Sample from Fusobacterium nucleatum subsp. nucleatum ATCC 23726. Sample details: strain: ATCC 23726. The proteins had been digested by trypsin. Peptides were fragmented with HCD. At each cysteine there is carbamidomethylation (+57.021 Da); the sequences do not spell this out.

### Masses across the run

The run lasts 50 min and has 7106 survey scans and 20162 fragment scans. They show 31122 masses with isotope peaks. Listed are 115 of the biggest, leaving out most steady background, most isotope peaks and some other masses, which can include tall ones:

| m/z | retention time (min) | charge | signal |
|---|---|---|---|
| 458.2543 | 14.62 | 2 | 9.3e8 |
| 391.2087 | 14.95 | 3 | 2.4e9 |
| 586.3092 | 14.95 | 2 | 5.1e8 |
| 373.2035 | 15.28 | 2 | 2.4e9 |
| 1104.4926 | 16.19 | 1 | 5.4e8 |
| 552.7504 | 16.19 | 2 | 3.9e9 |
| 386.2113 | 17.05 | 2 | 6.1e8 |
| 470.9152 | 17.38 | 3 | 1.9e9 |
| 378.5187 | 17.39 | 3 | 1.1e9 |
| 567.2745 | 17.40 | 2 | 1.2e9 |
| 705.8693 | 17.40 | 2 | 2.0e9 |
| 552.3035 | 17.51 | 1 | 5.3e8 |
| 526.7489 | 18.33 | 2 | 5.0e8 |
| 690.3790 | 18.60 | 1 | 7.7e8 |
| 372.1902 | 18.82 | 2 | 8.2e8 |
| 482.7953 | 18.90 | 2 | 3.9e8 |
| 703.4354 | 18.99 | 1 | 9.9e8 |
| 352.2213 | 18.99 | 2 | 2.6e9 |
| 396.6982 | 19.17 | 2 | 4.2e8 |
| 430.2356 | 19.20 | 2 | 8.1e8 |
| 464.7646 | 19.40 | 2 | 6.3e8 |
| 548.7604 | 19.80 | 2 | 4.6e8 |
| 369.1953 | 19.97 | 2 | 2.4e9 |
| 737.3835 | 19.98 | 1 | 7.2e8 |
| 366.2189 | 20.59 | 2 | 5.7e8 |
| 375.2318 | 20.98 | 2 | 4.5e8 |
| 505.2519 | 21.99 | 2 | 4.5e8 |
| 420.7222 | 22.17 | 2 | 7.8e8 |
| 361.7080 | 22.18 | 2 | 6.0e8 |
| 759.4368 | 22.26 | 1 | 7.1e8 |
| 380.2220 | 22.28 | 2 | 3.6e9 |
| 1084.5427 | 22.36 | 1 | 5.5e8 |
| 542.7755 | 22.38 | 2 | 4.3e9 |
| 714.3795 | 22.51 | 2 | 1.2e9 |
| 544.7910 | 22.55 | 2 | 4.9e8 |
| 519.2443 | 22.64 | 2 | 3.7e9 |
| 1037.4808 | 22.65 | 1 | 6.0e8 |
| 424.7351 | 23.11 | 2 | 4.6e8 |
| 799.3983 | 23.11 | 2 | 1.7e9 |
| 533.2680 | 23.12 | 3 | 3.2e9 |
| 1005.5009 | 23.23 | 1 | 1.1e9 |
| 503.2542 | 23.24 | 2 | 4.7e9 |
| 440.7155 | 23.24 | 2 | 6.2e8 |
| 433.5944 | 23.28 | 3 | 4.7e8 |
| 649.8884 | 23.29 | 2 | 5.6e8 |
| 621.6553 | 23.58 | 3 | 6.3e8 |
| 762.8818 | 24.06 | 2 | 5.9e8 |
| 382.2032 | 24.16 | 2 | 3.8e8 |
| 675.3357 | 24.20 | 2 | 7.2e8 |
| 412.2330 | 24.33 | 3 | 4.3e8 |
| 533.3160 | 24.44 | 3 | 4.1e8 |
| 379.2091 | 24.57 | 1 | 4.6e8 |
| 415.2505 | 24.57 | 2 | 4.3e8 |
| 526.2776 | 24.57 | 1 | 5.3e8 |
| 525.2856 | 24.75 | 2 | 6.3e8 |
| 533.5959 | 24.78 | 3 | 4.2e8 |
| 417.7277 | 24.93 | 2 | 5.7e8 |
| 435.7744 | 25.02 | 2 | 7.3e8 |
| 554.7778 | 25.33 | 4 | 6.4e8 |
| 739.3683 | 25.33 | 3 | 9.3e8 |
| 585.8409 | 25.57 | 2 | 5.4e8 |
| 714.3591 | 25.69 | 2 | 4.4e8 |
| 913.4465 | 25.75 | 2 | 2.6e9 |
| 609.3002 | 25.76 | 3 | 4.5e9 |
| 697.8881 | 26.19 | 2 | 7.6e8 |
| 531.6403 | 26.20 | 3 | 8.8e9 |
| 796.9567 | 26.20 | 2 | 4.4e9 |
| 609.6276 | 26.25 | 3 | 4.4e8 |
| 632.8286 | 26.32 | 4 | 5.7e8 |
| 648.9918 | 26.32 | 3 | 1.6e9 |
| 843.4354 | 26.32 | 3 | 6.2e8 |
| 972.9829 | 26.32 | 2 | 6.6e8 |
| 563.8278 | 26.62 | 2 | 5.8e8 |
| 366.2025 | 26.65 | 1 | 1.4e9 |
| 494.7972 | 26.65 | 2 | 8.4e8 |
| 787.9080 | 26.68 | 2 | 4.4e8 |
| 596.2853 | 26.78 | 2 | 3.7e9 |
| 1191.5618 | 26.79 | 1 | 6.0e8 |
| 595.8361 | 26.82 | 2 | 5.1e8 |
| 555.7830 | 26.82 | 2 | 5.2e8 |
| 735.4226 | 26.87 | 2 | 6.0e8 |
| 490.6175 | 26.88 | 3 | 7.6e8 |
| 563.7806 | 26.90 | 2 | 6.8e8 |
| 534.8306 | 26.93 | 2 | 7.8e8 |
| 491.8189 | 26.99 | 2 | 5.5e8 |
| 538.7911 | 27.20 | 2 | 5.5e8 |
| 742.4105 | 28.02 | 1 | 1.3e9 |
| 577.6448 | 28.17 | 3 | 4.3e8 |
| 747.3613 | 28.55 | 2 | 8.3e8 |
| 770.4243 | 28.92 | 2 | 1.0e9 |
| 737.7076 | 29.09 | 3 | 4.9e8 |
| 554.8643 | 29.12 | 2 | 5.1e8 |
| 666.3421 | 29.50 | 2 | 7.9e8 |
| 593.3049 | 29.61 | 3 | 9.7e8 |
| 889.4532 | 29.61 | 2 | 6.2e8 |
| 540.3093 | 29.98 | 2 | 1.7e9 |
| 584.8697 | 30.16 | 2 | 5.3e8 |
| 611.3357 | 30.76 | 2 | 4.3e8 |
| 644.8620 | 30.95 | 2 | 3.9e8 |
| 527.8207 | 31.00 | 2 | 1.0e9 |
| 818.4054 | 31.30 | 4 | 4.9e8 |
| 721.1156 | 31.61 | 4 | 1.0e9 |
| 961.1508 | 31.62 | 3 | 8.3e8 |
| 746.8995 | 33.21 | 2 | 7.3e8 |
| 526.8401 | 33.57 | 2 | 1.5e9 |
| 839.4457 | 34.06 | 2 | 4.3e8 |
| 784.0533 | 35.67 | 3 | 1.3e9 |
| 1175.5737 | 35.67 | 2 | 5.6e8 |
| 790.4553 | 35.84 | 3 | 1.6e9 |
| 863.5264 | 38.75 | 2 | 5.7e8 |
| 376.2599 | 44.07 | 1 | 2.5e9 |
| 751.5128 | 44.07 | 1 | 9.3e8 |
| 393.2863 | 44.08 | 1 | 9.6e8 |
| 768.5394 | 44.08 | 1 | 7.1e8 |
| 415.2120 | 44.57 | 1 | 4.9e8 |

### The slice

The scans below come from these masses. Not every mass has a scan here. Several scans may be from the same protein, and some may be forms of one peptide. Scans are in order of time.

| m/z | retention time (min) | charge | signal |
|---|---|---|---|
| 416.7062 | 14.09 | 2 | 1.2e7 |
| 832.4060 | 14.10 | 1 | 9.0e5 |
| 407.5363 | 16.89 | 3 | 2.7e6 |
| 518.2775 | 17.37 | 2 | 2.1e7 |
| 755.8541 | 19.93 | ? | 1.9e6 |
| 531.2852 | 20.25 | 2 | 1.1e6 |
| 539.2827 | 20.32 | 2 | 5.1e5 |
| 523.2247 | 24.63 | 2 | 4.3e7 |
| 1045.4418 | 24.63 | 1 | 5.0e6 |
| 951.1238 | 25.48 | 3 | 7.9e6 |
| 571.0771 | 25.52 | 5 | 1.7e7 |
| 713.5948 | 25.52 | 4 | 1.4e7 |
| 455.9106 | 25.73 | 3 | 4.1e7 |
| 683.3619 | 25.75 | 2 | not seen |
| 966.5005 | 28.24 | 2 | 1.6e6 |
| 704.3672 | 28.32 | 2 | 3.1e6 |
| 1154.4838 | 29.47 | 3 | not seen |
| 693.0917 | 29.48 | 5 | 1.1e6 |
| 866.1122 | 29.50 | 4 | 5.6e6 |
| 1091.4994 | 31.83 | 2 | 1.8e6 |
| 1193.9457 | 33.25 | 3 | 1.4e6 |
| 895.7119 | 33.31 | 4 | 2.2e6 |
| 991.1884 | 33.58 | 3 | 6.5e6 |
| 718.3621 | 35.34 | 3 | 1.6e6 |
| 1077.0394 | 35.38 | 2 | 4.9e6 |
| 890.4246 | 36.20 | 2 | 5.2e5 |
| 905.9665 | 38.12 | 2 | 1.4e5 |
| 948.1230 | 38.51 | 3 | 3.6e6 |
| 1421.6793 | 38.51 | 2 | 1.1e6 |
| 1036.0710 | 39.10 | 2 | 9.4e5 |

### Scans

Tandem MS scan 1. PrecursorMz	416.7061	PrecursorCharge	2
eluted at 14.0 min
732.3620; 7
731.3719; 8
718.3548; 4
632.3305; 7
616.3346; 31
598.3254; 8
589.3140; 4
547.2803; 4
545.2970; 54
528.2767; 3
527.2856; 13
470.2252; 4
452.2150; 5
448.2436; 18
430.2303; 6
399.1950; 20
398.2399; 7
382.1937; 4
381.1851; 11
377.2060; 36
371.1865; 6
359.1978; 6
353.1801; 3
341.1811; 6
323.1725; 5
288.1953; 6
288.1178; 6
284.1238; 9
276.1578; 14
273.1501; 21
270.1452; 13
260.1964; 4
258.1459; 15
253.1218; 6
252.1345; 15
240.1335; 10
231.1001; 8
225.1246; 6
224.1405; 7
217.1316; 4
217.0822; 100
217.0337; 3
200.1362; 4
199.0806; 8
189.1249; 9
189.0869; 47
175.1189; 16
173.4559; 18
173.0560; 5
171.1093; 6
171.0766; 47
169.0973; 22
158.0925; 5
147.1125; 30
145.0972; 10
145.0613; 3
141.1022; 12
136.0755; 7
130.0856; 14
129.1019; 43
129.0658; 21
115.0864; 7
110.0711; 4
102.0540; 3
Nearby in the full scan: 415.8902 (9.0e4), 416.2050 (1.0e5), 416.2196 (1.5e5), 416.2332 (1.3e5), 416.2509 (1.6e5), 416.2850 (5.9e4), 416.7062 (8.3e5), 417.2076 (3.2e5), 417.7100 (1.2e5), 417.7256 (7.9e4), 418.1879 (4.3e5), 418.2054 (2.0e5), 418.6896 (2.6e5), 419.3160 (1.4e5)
Interpretation: TDAPATEK
Match probability: 99%
Matched peaks: 147.1125 -> y1, 276.1578 -> y2, 377.2060 -> y3, 448.2436 -> y4, 545.2970 -> y5, 273.1501 -> y5^2, 616.3346 -> y6, 217.0822 -> b2, 288.1178 -> b3, 129.1019 -> y1-18, 130.0856 -> y1-17, 258.1459 -> y2-18, 359.1978 -> y3-18, 430.2303 -> y4-18, 527.2856 -> y5-18, 598.3254 -> y6-18, 189.0869 -> a2, 141.1022 -> int(AP-28), 169.0973 -> int(AP), 231.1001 -> int(TE), 252.1345 -> int(PAT-18), 270.1452 -> int(PAT), 284.1238 -> int(DAP)

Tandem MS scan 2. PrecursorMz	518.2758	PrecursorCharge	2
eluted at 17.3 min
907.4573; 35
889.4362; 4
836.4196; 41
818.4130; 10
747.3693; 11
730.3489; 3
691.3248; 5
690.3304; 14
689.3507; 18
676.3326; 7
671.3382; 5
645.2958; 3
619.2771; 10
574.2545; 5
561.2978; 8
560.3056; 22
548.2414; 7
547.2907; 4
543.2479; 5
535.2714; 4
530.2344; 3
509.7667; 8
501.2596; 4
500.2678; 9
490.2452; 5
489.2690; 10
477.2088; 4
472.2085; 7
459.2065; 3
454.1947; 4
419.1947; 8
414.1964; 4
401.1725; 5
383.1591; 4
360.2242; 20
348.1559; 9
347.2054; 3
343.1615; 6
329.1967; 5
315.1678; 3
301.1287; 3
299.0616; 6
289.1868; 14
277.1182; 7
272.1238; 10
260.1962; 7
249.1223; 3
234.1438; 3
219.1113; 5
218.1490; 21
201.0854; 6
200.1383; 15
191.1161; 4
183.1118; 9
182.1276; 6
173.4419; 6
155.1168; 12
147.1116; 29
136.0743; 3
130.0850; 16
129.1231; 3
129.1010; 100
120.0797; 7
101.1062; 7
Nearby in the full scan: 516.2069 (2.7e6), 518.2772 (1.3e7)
Interpretation: KAFEAEAAAK
Match probability: 99%
Matched peaks: 147.1116 -> y1, 218.1490 -> y2, 289.1868 -> y3, 360.2242 -> y4, 489.2690 -> y5, 560.3056 -> y6, 689.3507 -> y7, 836.4196 -> y8, 907.4573 -> y9, 200.1383 -> b2, 347.2054 -> b3, 547.2907 -> b5, 676.3326 -> b6, 747.3693 -> b7, 818.4130 -> b8, 889.4362 -> b9, 129.1010 -> y1-18, 130.0850 -> y1-17, 671.3382 -> y7-18, 182.1276 -> b2-18, 183.1118 -> b2-17, 329.1967 -> b3-18, 730.3489 -> b7-17, 101.1062 -> a1, 509.7667 -> prec-17^2, 201.0854 -> int(EA), 219.1113 -> int(AF), 249.1223 -> int(FE-28), 272.1238 -> int(AEA), 277.1182 -> int(FE), 343.1615 -> int(AEAA), 348.1559 -> int(AFE), 419.1947 -> int(AFEA), 120.0797 -> F immonium

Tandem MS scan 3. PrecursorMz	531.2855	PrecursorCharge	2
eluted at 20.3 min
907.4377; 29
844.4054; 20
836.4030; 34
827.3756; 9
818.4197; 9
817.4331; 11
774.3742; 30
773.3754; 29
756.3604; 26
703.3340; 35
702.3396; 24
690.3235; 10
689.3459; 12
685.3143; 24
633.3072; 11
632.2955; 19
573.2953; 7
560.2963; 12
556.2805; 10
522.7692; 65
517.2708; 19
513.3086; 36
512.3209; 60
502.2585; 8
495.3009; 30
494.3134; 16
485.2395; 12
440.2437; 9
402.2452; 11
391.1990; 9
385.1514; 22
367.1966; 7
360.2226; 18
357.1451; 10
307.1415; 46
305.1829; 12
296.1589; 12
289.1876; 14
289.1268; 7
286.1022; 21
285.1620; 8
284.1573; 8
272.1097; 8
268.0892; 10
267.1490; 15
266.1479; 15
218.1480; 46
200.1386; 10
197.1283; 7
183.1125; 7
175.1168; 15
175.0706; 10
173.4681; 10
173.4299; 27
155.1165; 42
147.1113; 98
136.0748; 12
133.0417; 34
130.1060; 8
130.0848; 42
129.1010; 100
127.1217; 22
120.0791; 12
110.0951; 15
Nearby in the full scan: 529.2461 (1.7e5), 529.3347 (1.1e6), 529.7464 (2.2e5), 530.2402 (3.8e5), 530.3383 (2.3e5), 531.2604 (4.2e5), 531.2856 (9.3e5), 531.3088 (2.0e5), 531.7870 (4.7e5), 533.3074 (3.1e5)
Compared with scan 2, this peptide measures about 26.02 Da heavier. Recurring here: scan 2's y1, y2, y3, y4, y6, y7, y8 and y9. Moved by the same mass: that scan's b6 to 702.3396, b7 to 773.3754.
Interpretation: [Delta:H(2)C(2)]-KAFEAEAAAK
Match probability: 90%
Matched peaks: 147.1113 -> y1, 218.1480 -> y2, 289.1876 -> y3, 360.2226 -> y4, 560.2963 -> y6, 689.3459 -> y7, 836.4030 -> y8, 907.4377 -> y9, 155.1165 -> b1, 502.2585 -> b4, 573.2953 -> b5, 702.3396 -> b6, 773.3754 -> b7, 844.4054 -> b8, 129.1010 -> y1-18, 130.0848 -> y1-17, 200.1386 -> y2-18, 485.2395 -> b4-17, 556.2805 -> b5-17, 685.3143 -> b6-17, 756.3604 -> b7-17, 827.3756 -> b8-17, 127.1217 -> a1, 522.7692 -> prec-17^2, 120.0791 -> F immonium, 130.1060 -> y1-18 13C

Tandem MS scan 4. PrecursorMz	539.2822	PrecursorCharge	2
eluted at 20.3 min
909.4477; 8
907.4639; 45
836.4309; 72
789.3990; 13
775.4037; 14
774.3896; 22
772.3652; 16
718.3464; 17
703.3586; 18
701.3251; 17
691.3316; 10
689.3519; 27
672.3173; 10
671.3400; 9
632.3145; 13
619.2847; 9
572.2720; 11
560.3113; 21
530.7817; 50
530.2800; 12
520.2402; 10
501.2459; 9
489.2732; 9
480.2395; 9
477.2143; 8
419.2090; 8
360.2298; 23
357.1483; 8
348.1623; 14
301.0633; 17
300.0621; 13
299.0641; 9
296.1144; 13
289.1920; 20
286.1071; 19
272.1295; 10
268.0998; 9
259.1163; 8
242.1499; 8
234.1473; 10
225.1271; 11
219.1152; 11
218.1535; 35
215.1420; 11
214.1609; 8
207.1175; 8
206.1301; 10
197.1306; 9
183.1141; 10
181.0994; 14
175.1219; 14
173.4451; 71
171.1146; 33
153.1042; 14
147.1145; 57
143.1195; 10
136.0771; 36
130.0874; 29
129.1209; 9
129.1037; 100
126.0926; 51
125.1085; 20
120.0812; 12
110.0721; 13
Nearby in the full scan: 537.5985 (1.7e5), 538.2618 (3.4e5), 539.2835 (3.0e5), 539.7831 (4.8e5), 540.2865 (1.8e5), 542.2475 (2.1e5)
Relative to scan 2, this peptide measures about 42.01 Da heavier. Recurring here: scan 2's y2, y3, y4, y5, y6, y7, y8 and y9. Moved by the same mass: that scan's b2 to 242.1499, b6 to 718.3464, b7 to 789.3990.
Interpretation: [Acetyl]-KAFEAEAAAK
Match probability: 90%
Matched peaks: 147.1145 -> y1, 218.1535 -> y2, 289.1920 -> y3, 360.2298 -> y4, 489.2732 -> y5, 560.3113 -> y6, 689.3519 -> y7, 836.4309 -> y8, 907.4639 -> y9, 171.1146 -> b1, 242.1499 -> b2, 718.3464 -> b6, 789.3990 -> b7, 129.1037 -> y1-18, 130.0874 -> y1-17, 671.3400 -> y7-18, 672.3173 -> y7-17, 225.1271 -> b2-17, 501.2459 -> b4-17, 572.2720 -> b5-17, 701.3251 -> b6-17, 772.3652 -> b7-17, 143.1195 -> a1, 214.1609 -> a2, 530.2800 -> prec-18^2, 530.7817 -> prec-17^2, 219.1152 -> int(AF), 272.1295 -> int(AEA), 348.1623 -> int(AFE), 120.0812 -> F immonium

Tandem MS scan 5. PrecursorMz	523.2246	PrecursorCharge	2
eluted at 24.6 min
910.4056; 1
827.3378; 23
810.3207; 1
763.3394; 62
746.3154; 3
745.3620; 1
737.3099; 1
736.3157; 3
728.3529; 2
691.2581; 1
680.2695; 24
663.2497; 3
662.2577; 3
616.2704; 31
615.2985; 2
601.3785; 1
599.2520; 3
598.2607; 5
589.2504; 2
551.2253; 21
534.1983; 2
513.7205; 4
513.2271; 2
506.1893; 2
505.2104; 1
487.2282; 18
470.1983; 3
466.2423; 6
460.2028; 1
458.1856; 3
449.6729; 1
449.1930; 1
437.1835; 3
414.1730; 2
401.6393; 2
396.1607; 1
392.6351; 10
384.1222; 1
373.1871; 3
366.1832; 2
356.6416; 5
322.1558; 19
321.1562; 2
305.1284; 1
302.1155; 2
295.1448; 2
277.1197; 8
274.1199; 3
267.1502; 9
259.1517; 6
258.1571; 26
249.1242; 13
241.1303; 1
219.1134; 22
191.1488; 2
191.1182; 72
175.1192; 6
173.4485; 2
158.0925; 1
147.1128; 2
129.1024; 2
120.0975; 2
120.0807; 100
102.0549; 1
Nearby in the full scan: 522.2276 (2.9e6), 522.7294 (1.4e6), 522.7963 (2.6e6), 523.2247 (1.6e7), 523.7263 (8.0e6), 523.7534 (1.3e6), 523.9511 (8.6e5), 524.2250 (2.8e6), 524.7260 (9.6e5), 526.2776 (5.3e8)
Interpretation: AFFENDM[Oxidation]R
Match probability: 99%
Matched peaks: 175.1192 -> y1, 322.1558 -> y2, 437.1835 -> y3, 551.2253 -> y4, 680.2695 -> y5, 827.3378 -> y6, 414.1730 -> y6^2, 219.1134 -> b2, 366.1832 -> b3, 158.0925 -> y1-17, 258.1571 -> y2-64, 305.1284 -> y2-17, 373.1871 -> y3-64, 487.2282 -> y4-64, 534.1983 -> y4-17, 616.2704 -> y5-64, 662.2577 -> y5-18, 663.2497 -> y5-17, 763.3394 -> y6-64, 910.4056 -> y7-64, 191.1182 -> a2, 249.1242 -> int(FE-28), 267.1502 -> int(FF-28), 277.1197 -> int(FE), 295.1448 -> int(FF), 506.1893 -> int(FEND), 102.0549 -> E immonium, 120.0807 -> F immonium

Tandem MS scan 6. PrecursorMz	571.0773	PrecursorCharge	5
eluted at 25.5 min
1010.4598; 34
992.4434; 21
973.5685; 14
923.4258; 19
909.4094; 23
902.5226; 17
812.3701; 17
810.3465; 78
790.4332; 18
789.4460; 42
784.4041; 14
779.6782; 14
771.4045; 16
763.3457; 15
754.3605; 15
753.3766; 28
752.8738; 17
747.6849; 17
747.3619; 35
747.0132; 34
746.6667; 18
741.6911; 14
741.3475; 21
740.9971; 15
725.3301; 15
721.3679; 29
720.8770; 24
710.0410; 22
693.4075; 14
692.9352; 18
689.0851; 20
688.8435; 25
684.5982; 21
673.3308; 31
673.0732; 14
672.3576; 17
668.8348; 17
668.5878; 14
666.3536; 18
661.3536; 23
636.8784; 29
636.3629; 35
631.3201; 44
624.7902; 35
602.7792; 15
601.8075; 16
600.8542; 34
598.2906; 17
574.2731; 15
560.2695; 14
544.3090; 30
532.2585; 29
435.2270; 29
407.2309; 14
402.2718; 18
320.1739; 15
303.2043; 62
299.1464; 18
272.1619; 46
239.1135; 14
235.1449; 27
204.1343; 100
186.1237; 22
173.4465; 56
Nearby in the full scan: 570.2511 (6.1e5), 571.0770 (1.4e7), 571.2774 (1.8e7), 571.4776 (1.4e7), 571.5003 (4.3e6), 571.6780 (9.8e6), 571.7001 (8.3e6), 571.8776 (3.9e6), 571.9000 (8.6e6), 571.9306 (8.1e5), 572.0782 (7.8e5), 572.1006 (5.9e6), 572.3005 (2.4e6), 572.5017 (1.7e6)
Interpretation: VYRPDYDISHTPM[Oxidation]FHQM[Oxidation]EGLVVGK
Match probability: 90%
Matched peaks: 204.1343 -> y2, 303.2043 -> y3, 402.2718 -> y4, 752.8738 -> y13^2, 631.3201 -> b5, 909.4094 -> b7, 779.6782 -> b19^3, 186.1237 -> y2-18, 235.1449 -> a2, 753.3766 -> y13^2 13C

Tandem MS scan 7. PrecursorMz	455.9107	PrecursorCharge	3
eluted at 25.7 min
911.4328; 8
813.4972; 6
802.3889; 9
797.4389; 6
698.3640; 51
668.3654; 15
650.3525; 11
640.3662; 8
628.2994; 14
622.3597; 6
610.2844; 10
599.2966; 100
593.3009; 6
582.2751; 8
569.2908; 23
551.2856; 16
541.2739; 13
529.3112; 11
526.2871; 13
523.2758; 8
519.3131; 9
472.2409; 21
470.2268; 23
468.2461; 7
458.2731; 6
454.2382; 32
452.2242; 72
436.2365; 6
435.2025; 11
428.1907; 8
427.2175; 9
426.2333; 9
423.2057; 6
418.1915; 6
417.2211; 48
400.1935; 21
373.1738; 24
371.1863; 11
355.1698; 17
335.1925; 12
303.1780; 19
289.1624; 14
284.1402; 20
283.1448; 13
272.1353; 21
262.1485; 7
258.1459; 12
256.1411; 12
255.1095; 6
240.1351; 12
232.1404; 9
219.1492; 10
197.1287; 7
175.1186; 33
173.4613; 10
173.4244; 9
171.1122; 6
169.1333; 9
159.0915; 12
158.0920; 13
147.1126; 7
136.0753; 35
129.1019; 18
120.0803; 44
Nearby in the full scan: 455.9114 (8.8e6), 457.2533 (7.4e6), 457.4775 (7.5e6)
Interpretation: EKDVPVVFYNR
Match probability: 99%
Matched peaks: 175.1186 -> y1, 289.1624 -> y2, 452.2242 -> y3, 599.2966 -> y4, 698.3640 -> y5, 797.4389 -> y6, 258.1459 -> b2, 373.1738 -> b3, 472.2409 -> b4, 569.2908 -> b5, 668.3654 -> b6, 158.0920 -> y1-17, 272.1353 -> y2-17, 435.2025 -> y3-17, 582.2751 -> y4-17, 240.1351 -> b2-18, 454.2382 -> b4-18, 551.2856 -> b5-18, 650.3525 -> b6-18, 640.3662 -> a6, 169.1333 -> int(VP-28), 197.1287 -> int(VP), 120.0803 -> F immonium, 136.0753 -> Y immonium

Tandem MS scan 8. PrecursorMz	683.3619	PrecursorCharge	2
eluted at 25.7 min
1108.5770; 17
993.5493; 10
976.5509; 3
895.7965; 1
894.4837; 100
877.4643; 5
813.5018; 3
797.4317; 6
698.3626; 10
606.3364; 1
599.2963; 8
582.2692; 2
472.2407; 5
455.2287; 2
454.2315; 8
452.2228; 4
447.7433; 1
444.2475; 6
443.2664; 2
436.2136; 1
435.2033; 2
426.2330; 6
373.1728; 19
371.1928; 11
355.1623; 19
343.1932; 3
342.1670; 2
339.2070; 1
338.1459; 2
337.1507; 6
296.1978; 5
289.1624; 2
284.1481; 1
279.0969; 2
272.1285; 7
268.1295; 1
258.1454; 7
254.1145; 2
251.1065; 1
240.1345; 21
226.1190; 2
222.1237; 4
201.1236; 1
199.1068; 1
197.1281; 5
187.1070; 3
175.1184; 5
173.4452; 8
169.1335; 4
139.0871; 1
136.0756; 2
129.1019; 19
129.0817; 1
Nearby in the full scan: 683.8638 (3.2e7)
The same neutral mass as scan 7, at another charge and at about the same time. Recurring here: that scan's b3, b4, y1, y2, y3, y4, y5 and y6.
Interpretation: EKDVPVVFYNR
Match probability: 99%
Matched peaks: 175.1184 -> y1, 289.1624 -> y2, 452.2228 -> y3, 599.2963 -> y4, 698.3626 -> y5, 797.4317 -> y6, 894.4837 -> y7, 447.7433 -> y7^2, 993.5493 -> y8, 1108.5770 -> y9, 258.1454 -> b2, 373.1728 -> b3, 472.2407 -> b4, 435.2033 -> y3-17, 582.2692 -> y4-17, 877.4643 -> y7-17, 240.1345 -> b2-18, 355.1623 -> b3-18, 454.2315 -> b4-18, 444.2475 -> a4, 169.1335 -> int(VP-28), 197.1281 -> int(VP), 296.1978 -> int(VPV), 443.2664 -> int(PVVF), 136.0756 -> Y immonium

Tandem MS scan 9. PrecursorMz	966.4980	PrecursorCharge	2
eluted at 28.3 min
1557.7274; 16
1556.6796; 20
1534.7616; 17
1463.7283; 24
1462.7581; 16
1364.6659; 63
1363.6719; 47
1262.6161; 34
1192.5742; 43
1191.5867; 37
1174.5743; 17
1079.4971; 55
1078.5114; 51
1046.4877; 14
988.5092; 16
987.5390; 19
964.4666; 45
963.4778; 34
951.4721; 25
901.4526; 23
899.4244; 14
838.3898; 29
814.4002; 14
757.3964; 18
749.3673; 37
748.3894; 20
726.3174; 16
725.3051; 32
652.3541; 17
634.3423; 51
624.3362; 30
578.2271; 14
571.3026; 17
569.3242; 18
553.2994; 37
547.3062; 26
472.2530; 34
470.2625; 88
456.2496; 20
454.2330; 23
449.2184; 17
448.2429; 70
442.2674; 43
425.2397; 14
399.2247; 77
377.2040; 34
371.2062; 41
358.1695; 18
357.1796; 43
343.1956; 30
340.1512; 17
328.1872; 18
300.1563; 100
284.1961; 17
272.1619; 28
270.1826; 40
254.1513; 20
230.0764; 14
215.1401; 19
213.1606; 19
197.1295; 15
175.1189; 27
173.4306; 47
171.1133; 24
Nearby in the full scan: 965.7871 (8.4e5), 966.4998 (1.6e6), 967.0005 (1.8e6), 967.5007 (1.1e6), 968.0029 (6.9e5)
Interpretation: ADIVAVTAIDSQNSVATEK
Match probability: 99%
Matched peaks: 377.2040 -> y3, 448.2429 -> y4, 547.3062 -> y5, 634.3423 -> y6, 748.3894 -> y7, 963.4778 -> y9, 1078.5114 -> y10, 1191.5867 -> y11, 1262.6161 -> y12, 1363.6719 -> y13, 300.1563 -> b3, 399.2247 -> b4, 470.2625 -> b5, 272.1619 -> a3, 442.2674 -> a5, 270.1826 -> int(VAV), 284.1961 -> int(IVA), 328.1872 -> int(DIV), 343.1956 -> int(AVTA), 1364.6659 -> y13 13C

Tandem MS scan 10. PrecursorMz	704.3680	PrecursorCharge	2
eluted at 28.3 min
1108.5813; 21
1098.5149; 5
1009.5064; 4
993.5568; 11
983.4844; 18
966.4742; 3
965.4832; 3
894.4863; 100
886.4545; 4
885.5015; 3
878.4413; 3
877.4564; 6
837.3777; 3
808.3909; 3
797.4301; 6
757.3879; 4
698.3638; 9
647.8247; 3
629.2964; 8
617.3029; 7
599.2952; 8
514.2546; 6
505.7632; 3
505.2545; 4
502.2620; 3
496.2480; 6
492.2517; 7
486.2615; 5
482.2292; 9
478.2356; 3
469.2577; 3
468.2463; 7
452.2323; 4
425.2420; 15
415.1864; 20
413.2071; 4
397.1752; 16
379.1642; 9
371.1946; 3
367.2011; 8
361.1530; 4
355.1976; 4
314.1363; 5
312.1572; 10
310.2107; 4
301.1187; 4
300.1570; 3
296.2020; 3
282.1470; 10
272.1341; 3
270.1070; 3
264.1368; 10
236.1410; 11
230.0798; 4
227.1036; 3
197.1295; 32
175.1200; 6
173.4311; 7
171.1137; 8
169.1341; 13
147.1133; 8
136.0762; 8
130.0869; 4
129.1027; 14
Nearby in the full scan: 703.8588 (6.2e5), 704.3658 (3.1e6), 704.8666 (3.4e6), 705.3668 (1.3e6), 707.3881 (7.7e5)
Against scan 7, the neutral mass is about 42.01 Da heavier. Recurring here: scan 7's y1, y3, y4, y5 and y6. Moved by the same mass: scan 7's b2 to 300.1570, b3 to 415.1864, b4 to 514.2546.
Interpretation: [Acetyl]-EKDVPVVFYNR
Match probability: 80%
Lower-ranked matches: EK[Acetyl]DVPVVFYNR (5%)
Matched peaks (first sequence): 175.1200 -> y1, 452.2323 -> y3, 599.2952 -> y4, 698.3638 -> y5, 797.4301 -> y6, 894.4863 -> y7, 993.5568 -> y8, 1108.5813 -> y9, 300.1570 -> b2, 415.1864 -> b3, 514.2546 -> b4, 272.1341 -> y2-17, 877.4564 -> y7-17, 282.1470 -> b2-18, 397.1752 -> b3-18, 496.2480 -> b4-18, 486.2615 -> a4, 169.1341 -> int(VP-28), 197.1295 -> int(VP), 312.1572 -> int(DVP), 136.0762 -> Y immonium

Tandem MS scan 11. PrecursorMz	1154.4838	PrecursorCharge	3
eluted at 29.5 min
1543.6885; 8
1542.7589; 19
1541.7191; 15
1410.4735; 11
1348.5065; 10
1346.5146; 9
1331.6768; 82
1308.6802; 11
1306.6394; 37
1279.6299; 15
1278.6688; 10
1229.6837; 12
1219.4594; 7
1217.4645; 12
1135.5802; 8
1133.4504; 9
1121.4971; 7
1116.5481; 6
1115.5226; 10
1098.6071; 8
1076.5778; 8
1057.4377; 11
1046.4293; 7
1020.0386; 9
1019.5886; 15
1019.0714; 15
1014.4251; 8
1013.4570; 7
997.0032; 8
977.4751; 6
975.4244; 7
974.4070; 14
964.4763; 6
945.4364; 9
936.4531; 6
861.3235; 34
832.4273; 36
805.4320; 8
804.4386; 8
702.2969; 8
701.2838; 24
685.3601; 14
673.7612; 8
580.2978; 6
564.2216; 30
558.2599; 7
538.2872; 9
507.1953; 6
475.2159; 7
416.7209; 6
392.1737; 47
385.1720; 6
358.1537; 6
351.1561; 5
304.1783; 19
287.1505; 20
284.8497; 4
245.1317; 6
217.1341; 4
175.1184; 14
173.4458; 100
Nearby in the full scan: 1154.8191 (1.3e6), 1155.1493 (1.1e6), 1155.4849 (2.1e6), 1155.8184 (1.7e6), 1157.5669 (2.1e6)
Interpretation: FRPHFFPFTEPSAEM[Oxidation]DVECM[Oxidation]ICHGDGCR
Match probability: 90%
Matched peaks: 175.1184 -> y1, 392.1737 -> y3, 507.1953 -> y4, 564.2216 -> y5, 701.2838 -> y6, 861.3235 -> y7, 974.4070 -> y8, 304.1783 -> b2, 538.2872 -> b4, 685.3601 -> b5, 832.4273 -> b6, 416.7209 -> b6^2, 1306.6394 -> b10, 1057.4377 -> y9-64, 1217.4645 -> y10-64, 1346.5146 -> y11-64, 287.1505 -> b2-17, 580.2978 -> b9-18^2, 804.4386 -> a6, 385.1720 -> int(EPSA)

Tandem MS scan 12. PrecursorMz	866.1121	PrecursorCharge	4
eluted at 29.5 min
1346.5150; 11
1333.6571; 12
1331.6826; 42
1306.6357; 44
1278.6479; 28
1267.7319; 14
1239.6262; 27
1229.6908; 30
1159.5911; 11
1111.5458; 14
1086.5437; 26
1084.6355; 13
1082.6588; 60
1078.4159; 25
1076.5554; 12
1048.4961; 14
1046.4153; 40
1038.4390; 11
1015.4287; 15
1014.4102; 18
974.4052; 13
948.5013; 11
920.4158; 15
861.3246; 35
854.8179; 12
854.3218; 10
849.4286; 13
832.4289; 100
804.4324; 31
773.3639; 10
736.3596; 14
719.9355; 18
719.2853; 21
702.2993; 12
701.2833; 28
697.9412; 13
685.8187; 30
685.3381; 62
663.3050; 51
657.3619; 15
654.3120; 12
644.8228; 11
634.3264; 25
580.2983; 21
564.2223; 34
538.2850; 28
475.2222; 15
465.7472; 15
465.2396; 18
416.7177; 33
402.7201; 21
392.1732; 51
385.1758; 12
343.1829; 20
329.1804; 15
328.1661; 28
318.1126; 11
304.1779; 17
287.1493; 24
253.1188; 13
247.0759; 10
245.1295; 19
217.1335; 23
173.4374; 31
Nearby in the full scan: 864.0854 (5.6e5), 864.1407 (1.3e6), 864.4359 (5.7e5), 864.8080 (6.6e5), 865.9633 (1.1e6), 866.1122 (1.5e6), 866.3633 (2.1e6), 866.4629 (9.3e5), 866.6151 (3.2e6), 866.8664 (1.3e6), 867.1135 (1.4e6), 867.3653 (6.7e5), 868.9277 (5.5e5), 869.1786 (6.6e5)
Same neutral mass as scan 11, in a different charge state and at about the same time. The peaks in common include scan 11's b6, b6^2, b10, y3, y5, y6, y7 and y8.
Interpretation: FRPHFFPFTEPSAEM[Oxidation]DVECM[Oxidation]ICHGDGCR
Match probability: 90%
Matched peaks: 392.1732 -> y3, 564.2223 -> y5, 701.2833 -> y6, 861.3246 -> y7, 974.4052 -> y8, 1078.4159 -> y18^2, 304.1779 -> b2, 538.2850 -> b4, 343.1829 -> b5^2, 832.4289 -> b6, 416.7177 -> b6^2, 465.2396 -> b7^2, 1076.5554 -> b8, 1306.6357 -> b10, 1346.5150 -> y11-64, 287.1493 -> b2-17, 1159.5911 -> b9-18, 580.2983 -> b9-18^2, 644.8228 -> b10-18^2, 804.4324 -> a6, 1278.6479 -> a10, 385.1758 -> int(EPSA), 475.2222 -> int(PFTE)

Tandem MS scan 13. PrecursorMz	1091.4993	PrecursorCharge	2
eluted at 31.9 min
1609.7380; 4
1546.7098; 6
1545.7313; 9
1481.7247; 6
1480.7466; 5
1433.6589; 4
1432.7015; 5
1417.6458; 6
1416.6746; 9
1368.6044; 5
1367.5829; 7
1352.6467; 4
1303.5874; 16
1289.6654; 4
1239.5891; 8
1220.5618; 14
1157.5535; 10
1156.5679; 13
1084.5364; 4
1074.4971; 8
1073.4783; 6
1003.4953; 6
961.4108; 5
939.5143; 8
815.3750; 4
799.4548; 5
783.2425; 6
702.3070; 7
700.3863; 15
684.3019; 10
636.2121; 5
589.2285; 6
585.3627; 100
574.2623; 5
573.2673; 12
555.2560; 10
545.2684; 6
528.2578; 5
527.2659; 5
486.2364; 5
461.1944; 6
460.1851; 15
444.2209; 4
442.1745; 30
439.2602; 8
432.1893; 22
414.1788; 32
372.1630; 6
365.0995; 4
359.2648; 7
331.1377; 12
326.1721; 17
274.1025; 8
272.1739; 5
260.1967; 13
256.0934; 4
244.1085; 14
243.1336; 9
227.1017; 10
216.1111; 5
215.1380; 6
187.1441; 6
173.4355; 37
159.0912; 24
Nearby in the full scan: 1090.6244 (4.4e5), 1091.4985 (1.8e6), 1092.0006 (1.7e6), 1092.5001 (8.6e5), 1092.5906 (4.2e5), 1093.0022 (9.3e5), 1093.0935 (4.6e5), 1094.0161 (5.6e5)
Interpretation: ESGWIEIM[Oxidation]GCGM[Oxidation]VDPEVLK
Match probability: 99%
Matched peaks: 260.1967 -> y2, 359.2648 -> y3, 585.3627 -> y5, 700.3863 -> y6, 799.4548 -> y7, 1220.5618 -> y11, 684.3019 -> y12^2, 1609.7380 -> y14, 274.1025 -> b3, 460.1851 -> b4, 573.2673 -> b5, 702.3070 -> b6, 939.5143 -> y9-64, 1156.5679 -> y11-64, 1416.6746 -> y13-64, 1545.7313 -> y14-64, 256.0934 -> b3-18, 442.1745 -> b4-18, 555.2560 -> b5-18, 432.1893 -> a4, 545.2684 -> a5, 215.1380 -> int(IE-28), 216.1111 -> int(GW-28), 227.1017 -> int(PE), 243.1336 -> int(IE), 244.1085 -> int(GW), 326.1721 -> int(PEV), 331.1377 -> int(SGW), 444.2209 -> int(SGWI), 486.2364 -> int(GWIE), 159.0912 -> W immonium

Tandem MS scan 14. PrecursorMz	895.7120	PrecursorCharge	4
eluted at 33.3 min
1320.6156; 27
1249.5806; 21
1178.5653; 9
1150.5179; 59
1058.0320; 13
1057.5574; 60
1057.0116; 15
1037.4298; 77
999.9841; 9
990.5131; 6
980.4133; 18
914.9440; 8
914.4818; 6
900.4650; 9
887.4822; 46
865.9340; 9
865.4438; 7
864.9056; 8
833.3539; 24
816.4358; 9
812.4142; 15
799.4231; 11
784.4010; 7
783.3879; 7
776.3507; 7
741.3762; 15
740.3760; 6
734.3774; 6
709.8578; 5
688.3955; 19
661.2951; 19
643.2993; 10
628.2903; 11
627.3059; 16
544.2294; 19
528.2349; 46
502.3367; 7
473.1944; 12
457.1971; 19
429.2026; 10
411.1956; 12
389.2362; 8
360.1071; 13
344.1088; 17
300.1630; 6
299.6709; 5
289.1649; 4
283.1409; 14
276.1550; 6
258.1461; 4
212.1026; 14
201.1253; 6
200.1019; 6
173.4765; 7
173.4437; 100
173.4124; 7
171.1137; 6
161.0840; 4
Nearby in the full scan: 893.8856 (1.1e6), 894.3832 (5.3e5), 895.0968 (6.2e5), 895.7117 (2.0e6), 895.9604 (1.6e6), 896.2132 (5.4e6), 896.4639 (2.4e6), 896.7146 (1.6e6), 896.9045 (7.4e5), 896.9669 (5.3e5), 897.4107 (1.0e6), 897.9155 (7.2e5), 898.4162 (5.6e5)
Interpretation: KPSDEAIASYDKLFYVGIDPNAQGIAQGELIEK
Match probability: 90%
Matched peaks: 276.1550 -> y2, 389.2362 -> y3, 688.3955 -> y6, 816.4358 -> y7, 887.4822 -> y8, 734.3774 -> y14^2, 628.2903 -> b6, 741.3762 -> b7, 812.4142 -> b8, 709.8578 -> b13^2, 783.3879 -> b14^2, 1057.0116 -> b19^2, 258.1461 -> y2-18, 799.4231 -> y7-17, 411.1956 -> b4-17, 990.5131 -> b18-18^2, 283.1409 -> int(PNA)

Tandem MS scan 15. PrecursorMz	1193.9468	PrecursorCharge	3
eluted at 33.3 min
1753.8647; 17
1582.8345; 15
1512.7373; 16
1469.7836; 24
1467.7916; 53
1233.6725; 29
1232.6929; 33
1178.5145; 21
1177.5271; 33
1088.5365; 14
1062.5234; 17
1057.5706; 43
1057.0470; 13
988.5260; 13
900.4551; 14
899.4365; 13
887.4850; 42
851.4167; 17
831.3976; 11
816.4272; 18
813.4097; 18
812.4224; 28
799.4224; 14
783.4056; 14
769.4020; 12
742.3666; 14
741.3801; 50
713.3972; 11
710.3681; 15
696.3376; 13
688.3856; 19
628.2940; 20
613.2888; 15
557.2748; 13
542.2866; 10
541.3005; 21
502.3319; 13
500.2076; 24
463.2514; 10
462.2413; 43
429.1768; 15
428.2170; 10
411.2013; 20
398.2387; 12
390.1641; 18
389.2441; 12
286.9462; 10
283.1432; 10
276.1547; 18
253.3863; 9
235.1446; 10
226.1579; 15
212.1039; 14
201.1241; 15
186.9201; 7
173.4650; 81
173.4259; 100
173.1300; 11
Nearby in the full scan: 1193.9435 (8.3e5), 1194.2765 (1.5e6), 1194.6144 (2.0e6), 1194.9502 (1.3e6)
The same neutral mass as scan 14, at another charge and at about the same time. Recurring here: that scan's b6, b7, b8, b14^2, y2, y3, y6 and y8.
Interpretation: KPSDEAIASYDKLFYVGIDPNAQGIAQGELIEK
Match probability: 99%
Matched peaks: 276.1547 -> y2, 389.2441 -> y3, 502.3319 -> y4, 688.3856 -> y6, 887.4850 -> y8, 1057.5706 -> y10, 1467.7916 -> y14, 1582.8345 -> y15, 226.1579 -> b2, 428.2170 -> b4, 628.2940 -> b6, 741.3801 -> b7, 812.4224 -> b8, 899.4365 -> b9, 1062.5234 -> b10, 1177.5271 -> b11, 783.4056 -> b14^2, 1057.0470 -> b19^2, 799.4224 -> y7-17, 283.1432 -> int(PNA), 411.2013 -> int(PNAQ), 613.2888 -> int(PSDEAI)

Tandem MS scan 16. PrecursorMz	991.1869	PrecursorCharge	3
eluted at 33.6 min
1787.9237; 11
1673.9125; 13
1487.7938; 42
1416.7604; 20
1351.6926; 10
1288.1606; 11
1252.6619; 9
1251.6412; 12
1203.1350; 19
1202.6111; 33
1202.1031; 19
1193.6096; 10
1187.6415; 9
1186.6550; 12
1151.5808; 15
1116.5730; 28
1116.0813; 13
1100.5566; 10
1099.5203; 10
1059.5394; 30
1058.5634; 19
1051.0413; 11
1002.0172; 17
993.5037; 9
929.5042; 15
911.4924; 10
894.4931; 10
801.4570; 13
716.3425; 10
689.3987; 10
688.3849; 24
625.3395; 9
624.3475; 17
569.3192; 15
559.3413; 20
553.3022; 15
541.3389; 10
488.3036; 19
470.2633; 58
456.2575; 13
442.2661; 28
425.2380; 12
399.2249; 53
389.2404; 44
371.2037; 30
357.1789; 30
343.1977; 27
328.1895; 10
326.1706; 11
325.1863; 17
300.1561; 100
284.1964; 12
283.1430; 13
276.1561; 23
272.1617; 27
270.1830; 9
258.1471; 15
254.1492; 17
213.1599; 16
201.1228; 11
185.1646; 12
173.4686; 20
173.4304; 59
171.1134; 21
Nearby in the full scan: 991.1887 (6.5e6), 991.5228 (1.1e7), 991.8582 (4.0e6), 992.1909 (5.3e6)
Relative to scan 9, this peptide measures about 1039.56 Da heavier. The peaks in common include scan 9's b3, b4 and b5. Moved by the same mass: scan 9's y3 to 1416.7604 (y12 here), y4 to 1487.7938 (y13 here), y6 to 1673.9125 (y15 here), y7 to 1787.9237 (y16 here).
Interpretation: ADIVAVTAIDSQNSVATEKEQIEAVLEK
Match probability: 99%
Matched peaks: 276.1561 -> y2, 389.2404 -> y3, 488.3036 -> y4, 559.3413 -> y5, 688.3849 -> y6, 801.4570 -> y7, 1058.5634 -> y9, 1186.6550 -> y10, 1416.7604 -> y12, 1487.7938 -> y13, 1673.9125 -> y15, 1787.9237 -> y16, 1002.0172 -> y18^2, 1059.5394 -> y19^2, 1116.0813 -> y20^2, 1151.5808 -> y21^2, 1202.1031 -> y22^2, 1251.6412 -> y23^2, 300.1561 -> b3, 399.2249 -> b4, 470.2633 -> b5, 569.3192 -> b6, 258.1471 -> y2-18, 541.3389 -> y5-18, 456.2575 -> y8-18^2, 993.5037 -> y18-17^2, 1193.6096 -> y22-17^2, 272.1617 -> a3, 442.2661 -> a5, 171.1134 -> int(VA), 185.1646 -> int(IV-28), 201.1228 -> int(VT), 213.1599 -> int(IV), 270.1830 -> int(VAV), 284.1964 -> int(IVA), 343.1977 -> int(AVTA), 1202.6111 -> y22^2 13C

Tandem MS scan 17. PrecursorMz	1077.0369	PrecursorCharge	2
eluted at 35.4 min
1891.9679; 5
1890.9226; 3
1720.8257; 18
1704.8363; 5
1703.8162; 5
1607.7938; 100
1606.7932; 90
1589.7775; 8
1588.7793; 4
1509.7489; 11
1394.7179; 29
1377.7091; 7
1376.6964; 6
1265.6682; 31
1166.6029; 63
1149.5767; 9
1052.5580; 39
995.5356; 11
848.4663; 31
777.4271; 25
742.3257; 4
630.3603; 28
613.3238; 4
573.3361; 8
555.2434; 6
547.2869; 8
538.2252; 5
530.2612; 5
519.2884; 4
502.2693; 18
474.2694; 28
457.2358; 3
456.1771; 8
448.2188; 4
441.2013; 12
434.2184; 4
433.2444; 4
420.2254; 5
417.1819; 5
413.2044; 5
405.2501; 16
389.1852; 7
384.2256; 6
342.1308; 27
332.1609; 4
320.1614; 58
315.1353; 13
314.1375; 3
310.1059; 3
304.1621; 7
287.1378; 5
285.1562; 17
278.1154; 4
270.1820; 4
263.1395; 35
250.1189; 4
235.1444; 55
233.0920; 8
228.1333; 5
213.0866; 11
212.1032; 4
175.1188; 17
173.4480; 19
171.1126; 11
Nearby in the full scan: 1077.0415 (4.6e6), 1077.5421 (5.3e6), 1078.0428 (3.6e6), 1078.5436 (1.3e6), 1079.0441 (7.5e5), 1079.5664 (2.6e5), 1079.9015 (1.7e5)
Interpretation: YVGLNPDEVNGFAFGVGIER
Match probability: 99%
Matched peaks: 175.1188 -> y1, 304.1621 -> y2, 474.2694 -> y4, 573.3361 -> y5, 630.3603 -> y6, 777.4271 -> y7, 848.4663 -> y8, 995.5356 -> y9, 1052.5580 -> y10, 1166.6029 -> y11, 1265.6682 -> y12, 1394.7179 -> y13, 1509.7489 -> y14, 1606.7932 -> y15, 1720.8257 -> y16, 1890.9226 -> y18, 263.1395 -> b2, 320.1614 -> b3, 433.2444 -> b4, 547.2869 -> b5, 287.1378 -> y2-17, 457.2358 -> y4-17, 613.3238 -> y6-17, 1149.5767 -> y11-17, 1376.6964 -> y13-18, 1588.7793 -> y15-18, 1589.7775 -> y15-17, 1703.8162 -> y16-17, 530.2612 -> b5-17, 235.1444 -> a2, 405.2501 -> a4, 171.1126 -> int(GL), 212.1032 -> int(NP), 213.0866 -> int(PD), 228.1333 -> int(LN), 270.1820 -> int(VGL), 285.1562 -> int(GLN), 342.1308 -> int(PDE), 384.2256 -> int(VGLN), 441.2013 -> int(PDEV), 456.1771 -> int(NPDE), 555.2434 -> int(PDEVN), 1377.7091 -> y13-18 13C, 1607.7938 -> y15 13C

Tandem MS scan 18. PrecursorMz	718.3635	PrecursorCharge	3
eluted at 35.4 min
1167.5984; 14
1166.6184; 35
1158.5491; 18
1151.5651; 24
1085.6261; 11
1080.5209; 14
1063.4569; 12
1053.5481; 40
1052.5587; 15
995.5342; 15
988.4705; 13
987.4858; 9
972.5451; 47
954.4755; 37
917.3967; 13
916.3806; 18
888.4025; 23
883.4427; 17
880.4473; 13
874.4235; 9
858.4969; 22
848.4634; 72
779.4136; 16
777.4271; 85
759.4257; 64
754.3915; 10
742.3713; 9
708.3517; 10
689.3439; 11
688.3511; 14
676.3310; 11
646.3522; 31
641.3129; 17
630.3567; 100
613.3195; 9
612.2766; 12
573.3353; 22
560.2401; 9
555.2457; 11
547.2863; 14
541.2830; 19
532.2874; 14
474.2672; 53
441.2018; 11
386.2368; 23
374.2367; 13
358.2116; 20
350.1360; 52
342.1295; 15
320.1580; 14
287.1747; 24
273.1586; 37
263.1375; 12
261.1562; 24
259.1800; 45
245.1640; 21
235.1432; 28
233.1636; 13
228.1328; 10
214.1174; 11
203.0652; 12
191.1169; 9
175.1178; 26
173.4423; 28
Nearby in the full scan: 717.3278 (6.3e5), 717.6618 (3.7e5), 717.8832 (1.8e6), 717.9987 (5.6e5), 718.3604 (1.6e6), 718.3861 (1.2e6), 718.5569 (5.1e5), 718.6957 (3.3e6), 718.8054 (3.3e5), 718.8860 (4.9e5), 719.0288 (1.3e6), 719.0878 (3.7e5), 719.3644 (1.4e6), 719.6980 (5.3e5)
The same neutral mass as scan 17, in a different charge state and at about the same time. Recurring here: that scan's y4, y5, y6, y7, y8, y9, y10 and y11.
Interpretation: YVGLNPDEVNGFAFGVGIER
Match probability: 99%
Matched peaks: 175.1178 -> y1, 474.2672 -> y4, 573.3353 -> y5, 287.1747 -> y5^2, 630.3567 -> y6, 777.4271 -> y7, 848.4634 -> y8, 995.5342 -> y9, 1052.5587 -> y10, 1166.6184 -> y11, 263.1375 -> b2, 320.1580 -> b3, 547.2863 -> b5, 888.4025 -> b8, 987.4858 -> b9, 1158.5491 -> b11, 613.3195 -> y6-17, 759.4257 -> y7-18, 689.3439 -> y13-17^2, 235.1432 -> a2, 214.1174 -> int(VN), 228.1328 -> int(LN), 342.1295 -> int(PDE), 441.2018 -> int(PDEV)

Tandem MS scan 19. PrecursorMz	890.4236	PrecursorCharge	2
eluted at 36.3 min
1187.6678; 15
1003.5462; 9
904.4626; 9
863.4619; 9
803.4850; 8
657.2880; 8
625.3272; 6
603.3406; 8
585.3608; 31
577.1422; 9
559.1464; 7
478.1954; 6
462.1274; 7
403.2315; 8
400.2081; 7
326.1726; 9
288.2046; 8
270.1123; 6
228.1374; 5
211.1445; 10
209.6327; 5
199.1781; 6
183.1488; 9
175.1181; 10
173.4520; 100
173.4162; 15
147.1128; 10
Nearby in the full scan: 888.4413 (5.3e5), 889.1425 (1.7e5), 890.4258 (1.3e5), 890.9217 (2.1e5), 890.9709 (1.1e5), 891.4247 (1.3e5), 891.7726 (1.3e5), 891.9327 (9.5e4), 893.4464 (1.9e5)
Interpretation: none found

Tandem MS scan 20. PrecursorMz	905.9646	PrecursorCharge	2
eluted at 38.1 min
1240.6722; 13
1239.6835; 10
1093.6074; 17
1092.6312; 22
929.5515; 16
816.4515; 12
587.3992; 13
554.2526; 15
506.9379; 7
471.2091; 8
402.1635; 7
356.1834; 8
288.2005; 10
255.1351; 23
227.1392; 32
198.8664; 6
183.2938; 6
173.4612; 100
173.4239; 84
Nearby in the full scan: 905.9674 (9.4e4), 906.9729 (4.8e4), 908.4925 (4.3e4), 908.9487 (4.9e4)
Interpretation: [Delta:H(2)C(2)]-DLTDTFYLNDSIVLR
Match probability: 85%
Matched peaks: 288.2005 -> y2, 587.3992 -> y5, 816.4515 -> y7, 929.5515 -> y8, 1239.6835 -> y10, 255.1351 -> b2, 356.1834 -> b3, 471.2091 -> b4, 554.2526 -> b5-18, 227.1392 -> a2

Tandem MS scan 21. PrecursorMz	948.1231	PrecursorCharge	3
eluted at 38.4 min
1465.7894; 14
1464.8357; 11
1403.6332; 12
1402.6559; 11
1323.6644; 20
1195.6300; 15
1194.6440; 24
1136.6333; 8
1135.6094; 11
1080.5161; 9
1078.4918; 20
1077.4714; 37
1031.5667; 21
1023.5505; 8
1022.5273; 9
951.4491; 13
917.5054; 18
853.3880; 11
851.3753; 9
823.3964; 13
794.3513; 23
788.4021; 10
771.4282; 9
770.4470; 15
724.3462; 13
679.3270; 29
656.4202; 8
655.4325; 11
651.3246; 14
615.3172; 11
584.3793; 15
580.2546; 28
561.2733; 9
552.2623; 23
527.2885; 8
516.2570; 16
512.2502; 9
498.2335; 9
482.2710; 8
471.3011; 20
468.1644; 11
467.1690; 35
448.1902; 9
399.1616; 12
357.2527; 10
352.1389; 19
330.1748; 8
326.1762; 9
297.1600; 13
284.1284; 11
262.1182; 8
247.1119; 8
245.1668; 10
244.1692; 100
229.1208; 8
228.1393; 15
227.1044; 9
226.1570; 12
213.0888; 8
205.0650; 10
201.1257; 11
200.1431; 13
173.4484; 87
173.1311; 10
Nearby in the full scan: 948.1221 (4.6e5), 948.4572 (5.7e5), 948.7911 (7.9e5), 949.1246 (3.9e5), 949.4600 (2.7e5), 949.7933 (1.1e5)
Interpretation: M[Oxidation]GFDIVDGPEIETVEYNFDALNIPK
Match probability: 99%
Matched peaks: 244.1692 -> y2, 357.2527 -> y3, 471.3011 -> y4, 584.3793 -> y5, 655.4325 -> y6, 770.4470 -> y7, 917.5054 -> y8, 1031.5667 -> y9, 1194.6440 -> y10, 1323.6644 -> y11, 205.0650 -> b2, 352.1389 -> b3, 467.1690 -> b4, 580.2546 -> b5, 679.3270 -> b6, 794.3513 -> b7, 851.3753 -> b8, 1077.4714 -> b10, 226.1570 -> y2-18, 1402.6559 -> b13-18, 651.3246 -> a6, 284.1284 -> int(GPE), 448.1902 -> int(NFDA)

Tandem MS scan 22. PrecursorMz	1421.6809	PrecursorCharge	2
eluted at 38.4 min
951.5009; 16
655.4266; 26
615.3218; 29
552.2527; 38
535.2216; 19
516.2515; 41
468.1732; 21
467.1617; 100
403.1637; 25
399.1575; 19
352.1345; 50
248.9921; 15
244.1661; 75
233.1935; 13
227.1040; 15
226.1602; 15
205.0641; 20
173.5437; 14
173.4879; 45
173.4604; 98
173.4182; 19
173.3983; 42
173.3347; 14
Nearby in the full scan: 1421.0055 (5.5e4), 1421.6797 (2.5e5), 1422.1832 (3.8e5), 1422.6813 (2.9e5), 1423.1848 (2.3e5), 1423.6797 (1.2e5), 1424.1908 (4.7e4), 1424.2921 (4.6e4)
The same neutral mass as scan 21, at another charge and at about the same time. Recurring here: scan 21's b2, b3, b4, y2 and y6.
Interpretation: M[Oxidation]GFDIVDGPEIETVEYNFDALNIPK
Match probability: 60%
Matched peaks: 244.1661 -> y2, 655.4266 -> y6, 205.0641 -> b2, 352.1345 -> b3, 467.1617 -> b4, 403.1637 -> b4-64, 516.2515 -> b5-64

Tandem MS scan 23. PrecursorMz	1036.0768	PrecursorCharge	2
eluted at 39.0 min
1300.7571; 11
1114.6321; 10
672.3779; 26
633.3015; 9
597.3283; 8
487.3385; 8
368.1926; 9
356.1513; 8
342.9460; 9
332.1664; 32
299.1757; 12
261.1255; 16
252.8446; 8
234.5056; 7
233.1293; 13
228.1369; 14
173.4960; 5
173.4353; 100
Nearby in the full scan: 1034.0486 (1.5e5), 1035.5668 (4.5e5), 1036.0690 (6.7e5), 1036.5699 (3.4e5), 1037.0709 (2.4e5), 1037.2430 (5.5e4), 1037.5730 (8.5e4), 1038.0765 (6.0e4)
Interpretation: [Acetyl]-AFAINLVDASAADGIINLLK
Match probability: 40%
Matched peaks: 1114.6321 -> y11, 261.1255 -> b2, 332.1664 -> b3, 672.3779 -> b6, 233.1293 -> a2

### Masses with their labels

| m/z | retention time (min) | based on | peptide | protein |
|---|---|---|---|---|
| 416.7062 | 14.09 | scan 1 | TDAPATEK | mglB |
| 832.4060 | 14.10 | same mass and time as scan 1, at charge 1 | TDAPATEK | mglB |
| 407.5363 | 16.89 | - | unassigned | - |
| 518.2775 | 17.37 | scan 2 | KAFEAEAAAK | mglB |
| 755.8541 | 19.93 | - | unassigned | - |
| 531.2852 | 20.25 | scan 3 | [Delta:H(2)C(2)]-KAFEAEAAAK | mglB |
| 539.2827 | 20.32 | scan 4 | [Acetyl]-KAFEAEAAAK | mglB |
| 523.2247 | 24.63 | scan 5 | AFFENDM[Oxidation]R | pheS |
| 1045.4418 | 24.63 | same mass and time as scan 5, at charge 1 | AFFENDM[Oxidation]R | pheS |
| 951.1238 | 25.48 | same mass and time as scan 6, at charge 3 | VYRPDYDISHTPM[Oxidation]FHQM[Oxidation]EGLVVGK | pheS |
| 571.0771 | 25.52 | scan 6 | VYRPDYDISHTPM[Oxidation]FHQM[Oxidation]EGLVVGK | pheS |
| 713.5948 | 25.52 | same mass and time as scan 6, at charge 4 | VYRPDYDISHTPM[Oxidation]FHQM[Oxidation]EGLVVGK | pheS |
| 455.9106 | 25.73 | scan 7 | EKDVPVVFYNR | mglB |
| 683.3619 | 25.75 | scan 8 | EKDVPVVFYNR | mglB |
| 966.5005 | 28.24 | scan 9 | ADIVAVTAIDSQNSVATEK | mglB |
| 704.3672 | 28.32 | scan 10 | [Acetyl]-EKDVPVVFYNR (site uncertain) | mglB |
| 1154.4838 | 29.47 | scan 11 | FRPHFFPFTEPSAEM[Oxidation]DVECM[Oxidation]ICHGDGCR | pheS |
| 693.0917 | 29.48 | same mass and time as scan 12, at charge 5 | FRPHFFPFTEPSAEM[Oxidation]DVECM[Oxidation]ICHGDGCR | pheS |
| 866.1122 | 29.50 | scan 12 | FRPHFFPFTEPSAEM[Oxidation]DVECM[Oxidation]ICHGDGCR | pheS |
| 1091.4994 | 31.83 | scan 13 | ESGWIEIM[Oxidation]GCGM[Oxidation]VDPEVLK | pheS |
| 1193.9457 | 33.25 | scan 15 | KPSDEAIASYDKLFYVGIDPNAQGIAQGELIEK | mglB |
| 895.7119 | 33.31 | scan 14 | KPSDEAIASYDKLFYVGIDPNAQGIAQGELIEK | mglB |
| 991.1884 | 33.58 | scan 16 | ADIVAVTAIDSQNSVATEKEQIEAVLEK | mglB |
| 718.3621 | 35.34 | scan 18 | YVGLNPDEVNGFAFGVGIER | pheS |
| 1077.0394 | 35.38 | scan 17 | YVGLNPDEVNGFAFGVGIER | pheS |
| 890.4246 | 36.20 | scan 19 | unassigned | - |
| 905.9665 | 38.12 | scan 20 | [Delta:H(2)C(2)]-DLTDTFYLNDSIVLR | pheS |
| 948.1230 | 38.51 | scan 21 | M[Oxidation]GFDIVDGPEIETVEYNFDALNIPK | pheS |
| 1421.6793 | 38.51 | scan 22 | M[Oxidation]GFDIVDGPEIETVEYNFDALNIPK (uncertain) | pheS, if the peptide is right |
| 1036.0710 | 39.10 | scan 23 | [Acetyl]-AFAINLVDASAADGIINLLK (only a guess) | mglB, if the peptide is right |

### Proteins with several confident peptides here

- Scans 1, 2, 3, 4, 7, 8, 9, 10, 14, 15 and 16: 6 peptides of D-galactose/methyl-galactoside binding periplasmic protein MglB (mglB, D5RD12). These scans cover residues 29-36, 56-93 and 117-160 of its 341 residues. Scan 23 may belong here too.
- Scans 5, 6, 11, 12, 13, 17, 18, 20 and 21: 7 peptides of Phenylalanine--tRNA ligase alpha subunit (pheS, Q8RHB4). These scans cover residues 124-148, 154-168, 194-217, 243-270, 274-312 and 325-332 of its 338 residues. Scan 22 may belong here too.